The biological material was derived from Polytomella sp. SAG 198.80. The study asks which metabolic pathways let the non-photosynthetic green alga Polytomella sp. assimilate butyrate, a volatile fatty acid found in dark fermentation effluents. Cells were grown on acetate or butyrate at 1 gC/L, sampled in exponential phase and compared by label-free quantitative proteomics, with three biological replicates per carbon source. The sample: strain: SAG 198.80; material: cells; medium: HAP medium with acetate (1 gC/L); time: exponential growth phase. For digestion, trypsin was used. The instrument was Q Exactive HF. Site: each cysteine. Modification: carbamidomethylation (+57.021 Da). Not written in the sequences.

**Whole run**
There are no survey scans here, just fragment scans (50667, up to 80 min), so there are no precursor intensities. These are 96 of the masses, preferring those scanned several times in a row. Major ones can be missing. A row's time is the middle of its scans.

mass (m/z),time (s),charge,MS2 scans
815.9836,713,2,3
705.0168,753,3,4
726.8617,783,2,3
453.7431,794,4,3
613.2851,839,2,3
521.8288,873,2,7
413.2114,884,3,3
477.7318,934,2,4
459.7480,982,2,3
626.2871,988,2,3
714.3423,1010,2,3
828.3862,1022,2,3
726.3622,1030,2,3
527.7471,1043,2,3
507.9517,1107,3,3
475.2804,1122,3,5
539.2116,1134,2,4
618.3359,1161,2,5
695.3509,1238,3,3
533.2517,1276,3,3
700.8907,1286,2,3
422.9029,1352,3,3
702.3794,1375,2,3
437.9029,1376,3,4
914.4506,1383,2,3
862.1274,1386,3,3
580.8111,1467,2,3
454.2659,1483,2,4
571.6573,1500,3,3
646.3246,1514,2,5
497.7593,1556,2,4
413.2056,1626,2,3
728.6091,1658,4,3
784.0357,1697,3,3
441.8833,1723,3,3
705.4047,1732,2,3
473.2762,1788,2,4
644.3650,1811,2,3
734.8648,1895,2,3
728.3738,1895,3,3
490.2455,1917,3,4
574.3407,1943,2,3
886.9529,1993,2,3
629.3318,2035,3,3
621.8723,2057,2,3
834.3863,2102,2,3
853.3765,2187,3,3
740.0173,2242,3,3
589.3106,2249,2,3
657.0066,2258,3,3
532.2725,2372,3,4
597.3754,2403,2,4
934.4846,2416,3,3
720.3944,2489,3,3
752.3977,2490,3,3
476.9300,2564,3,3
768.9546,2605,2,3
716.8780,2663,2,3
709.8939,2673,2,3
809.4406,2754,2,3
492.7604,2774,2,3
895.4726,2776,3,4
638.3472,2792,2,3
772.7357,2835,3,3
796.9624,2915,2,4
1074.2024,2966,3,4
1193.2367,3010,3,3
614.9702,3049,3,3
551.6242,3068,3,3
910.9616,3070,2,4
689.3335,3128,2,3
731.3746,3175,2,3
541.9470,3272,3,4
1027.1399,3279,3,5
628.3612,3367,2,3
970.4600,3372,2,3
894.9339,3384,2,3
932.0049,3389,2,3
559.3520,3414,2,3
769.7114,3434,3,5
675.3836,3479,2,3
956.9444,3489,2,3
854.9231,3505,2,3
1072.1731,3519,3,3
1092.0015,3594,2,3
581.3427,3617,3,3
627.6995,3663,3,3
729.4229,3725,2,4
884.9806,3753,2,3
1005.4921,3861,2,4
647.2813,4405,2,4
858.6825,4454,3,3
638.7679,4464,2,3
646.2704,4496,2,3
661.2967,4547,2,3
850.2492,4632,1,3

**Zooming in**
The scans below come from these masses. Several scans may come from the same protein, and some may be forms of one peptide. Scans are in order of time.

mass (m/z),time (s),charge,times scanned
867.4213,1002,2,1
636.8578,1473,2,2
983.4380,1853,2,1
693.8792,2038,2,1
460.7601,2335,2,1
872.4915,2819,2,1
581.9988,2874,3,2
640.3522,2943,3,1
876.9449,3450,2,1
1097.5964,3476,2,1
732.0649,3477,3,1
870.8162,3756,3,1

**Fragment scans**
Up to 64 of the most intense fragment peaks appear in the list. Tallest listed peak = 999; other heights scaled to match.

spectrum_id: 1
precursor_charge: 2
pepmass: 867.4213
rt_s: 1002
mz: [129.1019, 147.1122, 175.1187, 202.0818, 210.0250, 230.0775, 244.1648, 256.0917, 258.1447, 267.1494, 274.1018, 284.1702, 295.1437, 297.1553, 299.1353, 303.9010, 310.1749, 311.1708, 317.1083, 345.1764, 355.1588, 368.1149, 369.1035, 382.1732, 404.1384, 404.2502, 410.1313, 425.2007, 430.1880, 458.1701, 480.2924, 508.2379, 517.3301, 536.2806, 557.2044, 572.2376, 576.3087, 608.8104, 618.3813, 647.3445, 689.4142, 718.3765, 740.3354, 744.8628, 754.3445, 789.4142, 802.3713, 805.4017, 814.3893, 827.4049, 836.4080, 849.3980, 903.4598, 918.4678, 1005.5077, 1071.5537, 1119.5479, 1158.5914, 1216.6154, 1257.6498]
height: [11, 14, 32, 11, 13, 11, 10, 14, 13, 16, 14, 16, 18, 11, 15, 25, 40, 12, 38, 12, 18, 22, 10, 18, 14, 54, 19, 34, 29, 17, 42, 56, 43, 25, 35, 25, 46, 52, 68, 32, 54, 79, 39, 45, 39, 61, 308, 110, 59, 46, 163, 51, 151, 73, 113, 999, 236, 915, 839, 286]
Interpreted peaks: 175.1187 (y1), 576.3087 (y6), 647.3445 (y7), 718.3765 (y8), 789.4142 (y9), 903.4598 (y10), 1071.5537 (y12), 536.2806 (y12++), 1158.5914 (y13), 1257.6498 (y14), 458.1701 (b5-H2O), 256.0917 (internal N(deam)GT-H2O), 258.1447 (internal GTV), 274.1018 (internal N(deam)GT), 345.1764 (internal GTVS)
Shortlist:
#1 MAN(deam)GTVSPANAAAAASTAR picked at isotope +1 (prob. 0.80)
#2 MANGTVSPANAAAAASTAR picked at isotope +2 (prob. 0.10)
A deamidated peptide is hard to tell from a heavier isotope of the unmodified one.
Protein: Serine/threonine protein phosphatase 2A regulatory subunit (PPAR00522_LOCUS14656, A0A7S0VDR4, Polytomella parva)

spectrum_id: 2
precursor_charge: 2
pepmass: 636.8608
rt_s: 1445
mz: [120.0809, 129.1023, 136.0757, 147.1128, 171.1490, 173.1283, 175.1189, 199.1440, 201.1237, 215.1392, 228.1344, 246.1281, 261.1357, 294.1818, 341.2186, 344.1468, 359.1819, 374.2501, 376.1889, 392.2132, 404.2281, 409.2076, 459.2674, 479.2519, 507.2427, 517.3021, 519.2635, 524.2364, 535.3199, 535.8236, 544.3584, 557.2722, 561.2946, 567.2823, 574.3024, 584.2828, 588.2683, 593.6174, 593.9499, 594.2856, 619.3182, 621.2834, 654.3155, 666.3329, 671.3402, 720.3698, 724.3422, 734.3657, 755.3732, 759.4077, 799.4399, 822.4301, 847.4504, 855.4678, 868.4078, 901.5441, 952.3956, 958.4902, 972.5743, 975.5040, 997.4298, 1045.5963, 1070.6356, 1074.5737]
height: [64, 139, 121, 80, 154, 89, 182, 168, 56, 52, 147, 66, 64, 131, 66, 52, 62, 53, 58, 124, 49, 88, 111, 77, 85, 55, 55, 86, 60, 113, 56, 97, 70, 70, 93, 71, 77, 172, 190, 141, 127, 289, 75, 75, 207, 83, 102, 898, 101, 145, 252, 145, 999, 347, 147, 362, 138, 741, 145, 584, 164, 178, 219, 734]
Interpreted peaks: 147.1128 (y1), 392.2132 (y4), 507.2427 (y5), 621.2834 (y6), 734.3657 (y7), 847.4504 (y8), 975.5040 (y9), 1074.5737 (y10), 199.1440 (b2), 129.1023 (y1-H2O), 201.1237 (y2-NH3), 958.4902 (y9-NH3), 479.2519 (y9-H2O++), 171.1490 (a2), 228.1344 (internal VQ), 341.2186 (internal VQL)
Shortlist:
#1 VVVQLLNDSSAK (prob. 0.99)
Protein: Uncharacterized protein (PPAR00522_LOCUS12321, A0A7S0YHE1, Polytomella parva)

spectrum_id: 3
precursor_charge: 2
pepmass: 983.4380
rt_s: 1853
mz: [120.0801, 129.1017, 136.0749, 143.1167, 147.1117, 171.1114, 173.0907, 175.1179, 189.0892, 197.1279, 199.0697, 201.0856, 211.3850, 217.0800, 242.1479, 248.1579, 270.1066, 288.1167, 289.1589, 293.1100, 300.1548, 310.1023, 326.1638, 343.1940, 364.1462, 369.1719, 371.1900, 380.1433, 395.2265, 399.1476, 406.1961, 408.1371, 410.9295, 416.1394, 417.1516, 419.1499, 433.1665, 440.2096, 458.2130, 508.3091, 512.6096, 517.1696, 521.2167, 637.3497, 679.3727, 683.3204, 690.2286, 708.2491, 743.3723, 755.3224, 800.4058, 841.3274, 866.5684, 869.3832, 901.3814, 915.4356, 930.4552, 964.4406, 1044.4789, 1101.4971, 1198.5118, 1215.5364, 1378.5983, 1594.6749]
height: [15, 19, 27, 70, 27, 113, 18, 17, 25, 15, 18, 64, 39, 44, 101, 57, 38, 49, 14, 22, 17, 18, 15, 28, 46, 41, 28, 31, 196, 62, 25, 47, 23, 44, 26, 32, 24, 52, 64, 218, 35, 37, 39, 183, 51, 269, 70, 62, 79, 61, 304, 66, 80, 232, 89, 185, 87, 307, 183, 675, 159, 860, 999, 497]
Interpreted peaks: 147.1117 (y1), 248.1579 (y2), 395.2265 (y3), 508.3091 (y4), 637.3497 (y5), 800.4058 (y6), 915.4356 (y7), 1044.4789 (y8), 1101.4971 (y9), 1215.5364 (y10), 1378.5983 (y11), 1594.6749 (y13), 171.1114 (b2), 242.1479 (b3), 371.1900 (b4), 129.1017 (y1-H2O), 1198.5118 (y10-NH3), 440.2096 (b5-H2O), 143.1167 (a2), 343.1940 (a4), 173.0907 (internal AE-CO), 199.0697 (internal ES-H2O), 201.0856 (internal AE), 217.0800 (internal ES), 270.1066 (internal AES-H2O), 288.1167 (internal AES), 293.1100 (internal EY), 300.1548 (internal VAE), 380.1433 (internal SEY), 406.1961 (internal YEL), 408.1371 (internal EDY), 416.1394 (internal NGED), 521.2167 (internal DYEL), 120.0801 (immonium F), 136.0749 (immonium Y)
Shortlist:
#1 AVAESEYNGEDYELFTK picked at isotope +1 (prob. 0.99)
Protein: Large ribosomal subunit protein uL4 C-terminal domain-containing protein (PPAR00522_LOCUS1635, A0A7S0UQD0, Polytomella parva)

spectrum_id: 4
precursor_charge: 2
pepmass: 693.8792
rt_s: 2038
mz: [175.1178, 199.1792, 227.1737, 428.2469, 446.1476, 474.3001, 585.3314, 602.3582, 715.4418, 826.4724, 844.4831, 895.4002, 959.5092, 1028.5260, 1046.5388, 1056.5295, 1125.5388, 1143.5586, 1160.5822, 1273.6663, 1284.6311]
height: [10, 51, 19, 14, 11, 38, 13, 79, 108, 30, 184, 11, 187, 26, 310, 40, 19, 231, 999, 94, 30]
Interpreted peaks: 175.1178 (y1), 474.3001 (y4), 602.3582 (y5), 715.4418 (y6), 844.4831 (y7), 959.5092 (y8), 1046.5388 (y9), 1160.5822 (y10), 1273.6663 (y11), 227.1737 (b2), 428.2469 (b4), 585.3314 (y5-NH3), 826.4724 (y7-H2O), 1028.5260 (y9-H2O), 1143.5586 (y10-NH3), 199.1792 (a2), 446.1476 (internal NSDE)
Shortlist:
#1 IINSDEIQSVLR (prob. 0.99)
Protein: Large ribosomal subunit protein uL4 C-terminal domain-containing protein (PPAR00522_LOCUS1635, A0A7S0UQD0, Polytomella parva)

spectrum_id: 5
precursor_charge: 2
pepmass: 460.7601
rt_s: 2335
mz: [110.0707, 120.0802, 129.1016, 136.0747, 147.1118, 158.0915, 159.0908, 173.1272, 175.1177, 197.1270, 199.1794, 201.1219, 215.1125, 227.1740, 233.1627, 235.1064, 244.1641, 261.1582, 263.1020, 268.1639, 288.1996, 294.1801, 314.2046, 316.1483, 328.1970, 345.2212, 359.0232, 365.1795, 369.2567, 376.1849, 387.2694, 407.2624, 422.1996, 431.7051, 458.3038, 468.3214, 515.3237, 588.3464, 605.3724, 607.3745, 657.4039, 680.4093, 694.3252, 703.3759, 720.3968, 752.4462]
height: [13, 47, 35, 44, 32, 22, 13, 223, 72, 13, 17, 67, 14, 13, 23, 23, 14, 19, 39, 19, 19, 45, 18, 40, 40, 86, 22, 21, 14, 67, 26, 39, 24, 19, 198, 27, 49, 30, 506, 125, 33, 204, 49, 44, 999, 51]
Interpreted peaks: 175.1177 (y1), 345.2212 (y3), 458.3038 (y4), 605.3724 (y5), 720.3968 (y6), 201.1219 (b2), 316.1483 (b3), 158.0915 (y1-NH3), 215.1125 (y2-NH3), 328.1970 (y3-NH3), 588.3464 (y5-NH3), 703.3759 (y6-NH3), 173.1272 (a2), 199.1794 (internal IL-CO), 227.1740 (internal IL), 233.1627 (internal FI-CO), 235.1064 (internal DF-CO), 261.1582 (internal FI), 263.1020 (internal DF), 376.1849 (internal LDF), 120.0802 (immonium F)
Shortlist:
#1 SLDFILGR (prob. 0.99)
Protein: Diphthine--ammonia ligase (PPAR00522_LOCUS6450, A0A7S0YD75, Polytomella parva)

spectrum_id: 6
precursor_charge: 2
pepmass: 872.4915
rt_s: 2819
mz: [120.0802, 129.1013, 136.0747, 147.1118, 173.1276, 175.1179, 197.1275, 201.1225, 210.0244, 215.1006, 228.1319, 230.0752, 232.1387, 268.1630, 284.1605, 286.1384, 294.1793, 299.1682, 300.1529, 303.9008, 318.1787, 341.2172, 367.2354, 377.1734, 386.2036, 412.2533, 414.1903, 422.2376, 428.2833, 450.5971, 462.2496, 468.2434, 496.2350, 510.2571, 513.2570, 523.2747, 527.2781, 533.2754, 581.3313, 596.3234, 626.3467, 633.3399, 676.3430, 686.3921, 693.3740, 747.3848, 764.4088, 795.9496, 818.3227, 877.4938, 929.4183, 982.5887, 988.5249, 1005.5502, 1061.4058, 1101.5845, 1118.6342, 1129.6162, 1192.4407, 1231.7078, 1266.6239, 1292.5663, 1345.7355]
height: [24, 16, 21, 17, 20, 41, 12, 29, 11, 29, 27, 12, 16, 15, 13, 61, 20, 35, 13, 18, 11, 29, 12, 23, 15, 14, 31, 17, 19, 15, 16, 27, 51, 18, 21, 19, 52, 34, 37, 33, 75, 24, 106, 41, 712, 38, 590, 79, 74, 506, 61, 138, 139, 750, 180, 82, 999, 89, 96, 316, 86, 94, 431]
Interpreted peaks: 175.1179 (y1), 232.1387 (y2), 596.3234 (y6), 693.3740 (y7), 764.4088 (y8), 877.4938 (y9), 1005.5502 (y10), 1118.6342 (y11), 1231.7078 (y12), 215.1006 (b2), 286.1384 (b3), 626.3467 (b6), 676.3430 (y7-NH3), 747.3848 (y8-NH3), 988.5249 (y10-NH3), 496.2350 (b5-NH3), 228.1319 (internal LN), 299.1682 (internal ALN), 300.1529 (internal DAL), 341.2172 (internal LNL), 412.2533 (internal ALNL)
Shortlist:
#1 VDALNLLQLAPGGHLGR (prob. 0.99)
Protein: Large ribosomal subunit protein uL4 C-terminal domain-containing protein (PPAR00522_LOCUS1635, A0A7S0UQD0, Polytomella parva)

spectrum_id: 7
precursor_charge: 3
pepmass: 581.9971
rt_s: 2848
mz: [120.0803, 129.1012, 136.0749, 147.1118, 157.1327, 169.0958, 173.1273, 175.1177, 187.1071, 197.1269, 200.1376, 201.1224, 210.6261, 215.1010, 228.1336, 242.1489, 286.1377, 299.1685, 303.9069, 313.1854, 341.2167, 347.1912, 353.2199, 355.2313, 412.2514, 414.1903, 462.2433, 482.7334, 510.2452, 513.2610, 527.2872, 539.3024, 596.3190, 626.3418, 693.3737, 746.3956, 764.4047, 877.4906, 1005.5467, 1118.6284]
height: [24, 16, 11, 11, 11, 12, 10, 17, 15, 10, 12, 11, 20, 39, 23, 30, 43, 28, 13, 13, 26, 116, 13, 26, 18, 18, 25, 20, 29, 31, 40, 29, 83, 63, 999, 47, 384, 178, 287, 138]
Same neutral mass as scan 6, in a different charge state and at about the same time. The peaks in common include that scan's b6, y1, y6, y7, y8, y9, y10 and y11.
Interpreted peaks: 175.1177 (y1), 539.3024 (y5), 596.3190 (y6), 693.3737 (y7), 347.1912 (y7++), 764.4047 (y8), 877.4906 (y9), 1005.5467 (y10), 1118.6284 (y11), 215.1010 (b2), 286.1377 (b3), 513.2610 (b5), 626.3418 (b6), 187.1071 (a2), 169.0958 (internal AP), 200.1376 (internal LN-CO), 228.1336 (internal LN), 242.1489 (internal LQ), 299.1685 (internal ALN), 313.1854 (internal QLA), 341.2167 (internal LNL), 355.2313 (internal LLQ), 412.2514 (internal ALNL), 414.1903 (internal DALN), 462.2433 (internal PGGHL)
Shortlist:
#1 VDALNLLQLAPGGHLGR (prob. 0.99)
Protein: Large ribosomal subunit protein uL4 C-terminal domain-containing protein (PPAR00522_LOCUS1635, A0A7S0UQD0, Polytomella parva)

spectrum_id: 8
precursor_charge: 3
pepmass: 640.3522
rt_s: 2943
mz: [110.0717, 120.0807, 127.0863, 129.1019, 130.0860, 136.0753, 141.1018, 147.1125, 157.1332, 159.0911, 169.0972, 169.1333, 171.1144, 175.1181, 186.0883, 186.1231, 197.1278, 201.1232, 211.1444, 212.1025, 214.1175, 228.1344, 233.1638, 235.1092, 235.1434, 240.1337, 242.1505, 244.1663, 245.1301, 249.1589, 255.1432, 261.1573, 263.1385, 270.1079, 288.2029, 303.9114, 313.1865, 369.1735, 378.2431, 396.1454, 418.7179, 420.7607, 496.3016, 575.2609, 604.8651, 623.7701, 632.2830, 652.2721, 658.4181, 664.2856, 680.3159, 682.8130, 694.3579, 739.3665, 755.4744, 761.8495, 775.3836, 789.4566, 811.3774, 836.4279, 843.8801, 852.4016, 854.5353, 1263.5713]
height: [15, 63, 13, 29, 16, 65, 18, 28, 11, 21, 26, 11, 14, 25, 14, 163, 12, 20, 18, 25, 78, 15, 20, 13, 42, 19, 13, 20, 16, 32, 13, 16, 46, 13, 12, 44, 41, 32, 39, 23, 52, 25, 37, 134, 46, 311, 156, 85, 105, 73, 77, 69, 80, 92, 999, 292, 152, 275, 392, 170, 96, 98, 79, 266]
Interpreted peaks: 175.1181 (y1), 658.4181 (y6), 755.4744 (y7), 378.2431 (y7++), 854.5353 (y8), 235.1092 (b2), 652.2721 (b6), 136.0753 (immonium Y)
Shortlist:
#1 YAVCSALAASAVPSLVLAR (prob. 0.65)
Protein: Large ribosomal subunit protein uL4 C-terminal domain-containing protein (PPAR00522_LOCUS1635, A0A7S0UQD0, Polytomella parva), if the peptide is right

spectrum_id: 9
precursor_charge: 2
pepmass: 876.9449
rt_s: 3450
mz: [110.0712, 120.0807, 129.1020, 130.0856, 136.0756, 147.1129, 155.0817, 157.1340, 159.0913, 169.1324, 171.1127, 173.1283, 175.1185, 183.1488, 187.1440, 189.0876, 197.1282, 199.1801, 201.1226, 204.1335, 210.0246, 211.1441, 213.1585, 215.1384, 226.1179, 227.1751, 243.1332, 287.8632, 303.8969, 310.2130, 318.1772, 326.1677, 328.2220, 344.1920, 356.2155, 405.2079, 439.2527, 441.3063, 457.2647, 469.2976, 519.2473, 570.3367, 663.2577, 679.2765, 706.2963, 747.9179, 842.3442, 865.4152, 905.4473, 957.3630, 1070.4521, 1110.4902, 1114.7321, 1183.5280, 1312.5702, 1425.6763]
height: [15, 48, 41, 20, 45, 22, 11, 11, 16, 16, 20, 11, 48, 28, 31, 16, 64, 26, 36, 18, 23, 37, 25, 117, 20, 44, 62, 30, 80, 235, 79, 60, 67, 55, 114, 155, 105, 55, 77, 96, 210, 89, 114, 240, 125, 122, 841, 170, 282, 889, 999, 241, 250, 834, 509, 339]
Interpreted peaks: 147.1129 (y1), 204.1335 (y2), 318.1772 (y4), 405.2079 (y5), 519.2473 (y6), 679.2765 (y7), 842.3442 (y8), 957.3630 (y9), 1070.4521 (y10), 1183.5280 (y11), 1312.5702 (y12), 1425.6763 (y13), 215.1384 (b2), 328.2220 (b3), 441.3063 (b4), 129.1020 (y1-H2O), 130.0856 (y1-NH3), 197.1282 (b2-H2O), 310.2130 (b3-H2O), 187.1440 (a2), 199.1801 (internal LL-CO), 227.1751 (internal LL), 243.1332 (internal LE), 356.2155 (internal LLE), 457.2647 (internal TLLE), 469.2976 (internal LLEL), 136.0756 (immonium Y)
Shortlist:
#1 LTLLELLDYCNSGGGK (prob. 0.99)
Protein: Serine/threonine protein phosphatase 2A regulatory subunit (PPAR00522_LOCUS14656, A0A7S0VDR4, Polytomella parva)

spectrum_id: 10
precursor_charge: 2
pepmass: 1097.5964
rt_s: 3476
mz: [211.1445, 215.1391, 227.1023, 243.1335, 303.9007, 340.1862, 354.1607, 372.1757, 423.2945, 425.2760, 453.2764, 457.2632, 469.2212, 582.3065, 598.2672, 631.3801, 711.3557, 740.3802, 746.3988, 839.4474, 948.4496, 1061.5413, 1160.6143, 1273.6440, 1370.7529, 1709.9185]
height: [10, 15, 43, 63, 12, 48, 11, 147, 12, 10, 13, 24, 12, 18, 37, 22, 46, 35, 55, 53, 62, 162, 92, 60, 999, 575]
Interpreted peaks: 631.3801 (y6), 746.3988 (y7), 948.4496 (y9), 1061.5413 (y10), 1160.6143 (y11), 1370.7529 (y13), 1709.9185 (y16), 243.1335 (b2), 372.1757 (b3), 582.3065 (b5), 711.3557 (b6), 354.1607 (b3-H2O), 215.1391 (a2), 211.1445 (internal IP), 227.1023 (internal PE), 340.1862 (internal EIP), 423.2945 (internal IPLV)
Shortlist:
#1 IEEIPEIPLVLSDDVQSVAK (prob. 0.99)
Protein: Large ribosomal subunit protein uL4 C-terminal domain-containing protein (PPAR00522_LOCUS1635, A0A7S0UQD0, Polytomella parva)

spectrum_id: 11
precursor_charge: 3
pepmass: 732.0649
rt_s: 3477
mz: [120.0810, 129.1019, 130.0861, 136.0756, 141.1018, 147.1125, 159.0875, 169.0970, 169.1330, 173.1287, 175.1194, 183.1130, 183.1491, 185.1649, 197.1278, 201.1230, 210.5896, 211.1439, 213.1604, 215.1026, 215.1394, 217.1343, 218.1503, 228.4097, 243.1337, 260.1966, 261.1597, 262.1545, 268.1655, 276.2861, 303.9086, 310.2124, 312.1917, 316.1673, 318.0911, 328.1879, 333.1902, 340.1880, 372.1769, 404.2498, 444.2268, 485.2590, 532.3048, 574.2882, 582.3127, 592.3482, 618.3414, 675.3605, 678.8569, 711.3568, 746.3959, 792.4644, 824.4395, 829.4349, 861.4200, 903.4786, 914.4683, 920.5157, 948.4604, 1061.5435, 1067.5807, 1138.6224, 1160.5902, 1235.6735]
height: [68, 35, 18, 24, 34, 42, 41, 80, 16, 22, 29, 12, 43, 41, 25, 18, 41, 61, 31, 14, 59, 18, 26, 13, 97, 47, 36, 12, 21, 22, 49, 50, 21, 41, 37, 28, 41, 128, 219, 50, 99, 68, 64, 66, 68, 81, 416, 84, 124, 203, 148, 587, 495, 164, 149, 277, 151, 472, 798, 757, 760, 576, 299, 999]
Same neutral mass as scan 10, at another charge and at about the same time. The peaks in common include scan 10's b2, b3, b5, b6, y7, y9 and y10.
Interpreted peaks: 147.1125 (y1), 218.1503 (y2), 404.2498 (y4), 532.3048 (y5), 746.3959 (y7), 861.4200 (y8), 948.4604 (y9), 1061.5435 (y10), 243.1337 (b2), 372.1769 (b3), 485.2590 (b4), 582.3127 (b5), 711.3568 (b6), 824.4395 (b7), 129.1019 (y1-H2O), 130.0861 (y1-NH3), 201.1230 (y2-NH3), 903.4786 (b8-H2O), 215.1394 (a2), 310.2124 (internal PLV), 318.0911 (internal SDD), 340.1880 (internal EIP)
Shortlist:
#1 IEEIPEIPLVLSDDVQSVAK (prob. 0.99)
Protein: Large ribosomal subunit protein uL4 C-terminal domain-containing protein (PPAR00522_LOCUS1635, A0A7S0UQD0, Polytomella parva)

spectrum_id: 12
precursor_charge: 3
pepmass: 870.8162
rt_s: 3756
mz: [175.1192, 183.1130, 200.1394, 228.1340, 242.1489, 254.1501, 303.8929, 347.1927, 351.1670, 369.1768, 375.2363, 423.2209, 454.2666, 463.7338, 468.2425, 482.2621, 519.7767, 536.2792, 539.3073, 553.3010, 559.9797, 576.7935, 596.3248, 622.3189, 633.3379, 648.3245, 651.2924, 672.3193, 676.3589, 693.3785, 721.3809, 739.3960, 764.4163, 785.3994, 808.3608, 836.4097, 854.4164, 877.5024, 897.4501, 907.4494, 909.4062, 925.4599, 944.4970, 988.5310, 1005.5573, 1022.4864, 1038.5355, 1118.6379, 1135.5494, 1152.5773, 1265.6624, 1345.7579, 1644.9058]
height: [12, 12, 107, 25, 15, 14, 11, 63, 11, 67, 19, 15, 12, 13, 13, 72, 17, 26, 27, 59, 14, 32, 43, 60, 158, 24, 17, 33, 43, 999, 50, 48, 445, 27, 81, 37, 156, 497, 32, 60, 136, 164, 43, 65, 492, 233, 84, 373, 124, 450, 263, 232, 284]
Compared with scan 7, this peptide measures about 866.46 Da heavier. Recurring here: that scan's y5, y6, y7, y7++, y8, y9, y10 and y11. Moved by the same mass: that scan's b3 to 1152.5773 (b12 here).
Interpreted peaks: 175.1192 (y1), 539.3073 (y5), 596.3248 (y6), 693.3785 (y7), 347.1927 (y7++), 764.4163 (y8), 877.5024 (y9), 1005.5573 (y10), 1118.6379 (y11), 1345.7579 (y13), 1644.9058 (y16), 228.1340 (b2), 1152.5773 (b12), 1265.6624 (b13), 676.3589 (y7-NH3), 988.5310 (y10-NH3), 1135.5494 (b12-NH3), 200.1394 (a2), 242.1489 (internal LQ), 254.1501 (internal PGV), 369.1768 (internal PGVD), 482.2621 (internal PGVDL), 553.3010 (internal PGVDLA)
Shortlist:
#1 NIPGVDLASVDALNLLQLAPGGHLGR (prob. 0.90)
Protein: Large ribosomal subunit protein uL4 C-terminal domain-containing protein (PPAR00522_LOCUS1635, A0A7S0UQD0, Polytomella parva)

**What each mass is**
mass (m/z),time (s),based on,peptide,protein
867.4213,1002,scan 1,MAN(deam)GTVSPANAAAAASTAR picked at isotope +1 (uncertain),Serine/threonine protein phosphatase 2A regulatory subunit (A0A7S0VDR4)
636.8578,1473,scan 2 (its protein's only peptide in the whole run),VVVQLLNDSSAK,Uncharacterized protein (A0A7S0YHE1) (rests on one peptide)
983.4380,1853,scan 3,AVAESEYNGEDYELFTK picked at isotope +1,Large ribosomal subunit protein uL4 C-terminal domain-containing protein (A0A7S0UQD0)
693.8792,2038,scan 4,IINSDEIQSVLR,Large ribosomal subunit protein uL4 C-terminal domain-containing protein (A0A7S0UQD0)
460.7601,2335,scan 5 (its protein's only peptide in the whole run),SLDFILGR,Diphthine--ammonia ligase (A0A7S0YD75) (rests on one peptide)
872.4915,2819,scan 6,VDALNLLQLAPGGHLGR,Large ribosomal subunit protein uL4 C-terminal domain-containing protein (A0A7S0UQD0)
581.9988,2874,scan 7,VDALNLLQLAPGGHLGR,Large ribosomal subunit protein uL4 C-terminal domain-containing protein (A0A7S0UQD0)
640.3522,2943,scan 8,YAVCSALAASAVPSLVLAR (uncertain),"Large ribosomal subunit protein uL4 C-terminal domain-containing protein (A0A7S0UQD0), if the peptide is right"
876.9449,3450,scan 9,LTLLELLDYCNSGGGK,Serine/threonine protein phosphatase 2A regulatory subunit (A0A7S0VDR4)
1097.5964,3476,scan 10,IEEIPEIPLVLSDDVQSVAK,Large ribosomal subunit protein uL4 C-terminal domain-containing protein (A0A7S0UQD0)
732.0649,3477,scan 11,IEEIPEIPLVLSDDVQSVAK,Large ribosomal subunit protein uL4 C-terminal domain-containing protein (A0A7S0UQD0)
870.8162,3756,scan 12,NIPGVDLASVDALNLLQLAPGGHLGR,Large ribosomal subunit protein uL4 C-terminal domain-containing protein (A0A7S0UQD0)

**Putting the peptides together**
- Scans 1 and 9: 2 peptides of Serine/threonine protein phosphatase 2A regulatory subunit (PPAR00522_LOCUS14656, A0A7S0VDR4, Polytomella parva). These scans cover residues 111-126 and 481-499 of its 501 residues.
- Scans 3, 4, 6, 7, 10, 11 and 12: 5 peptides of Large ribosomal subunit protein uL4 C-terminal domain-containing protein (PPAR00522_LOCUS1635, A0A7S0UQD0, Polytomella parva). These scans cover residues 143-162, 222-247, 284-295 and 376-392 of its 399 residues. Scan 8 may belong here too.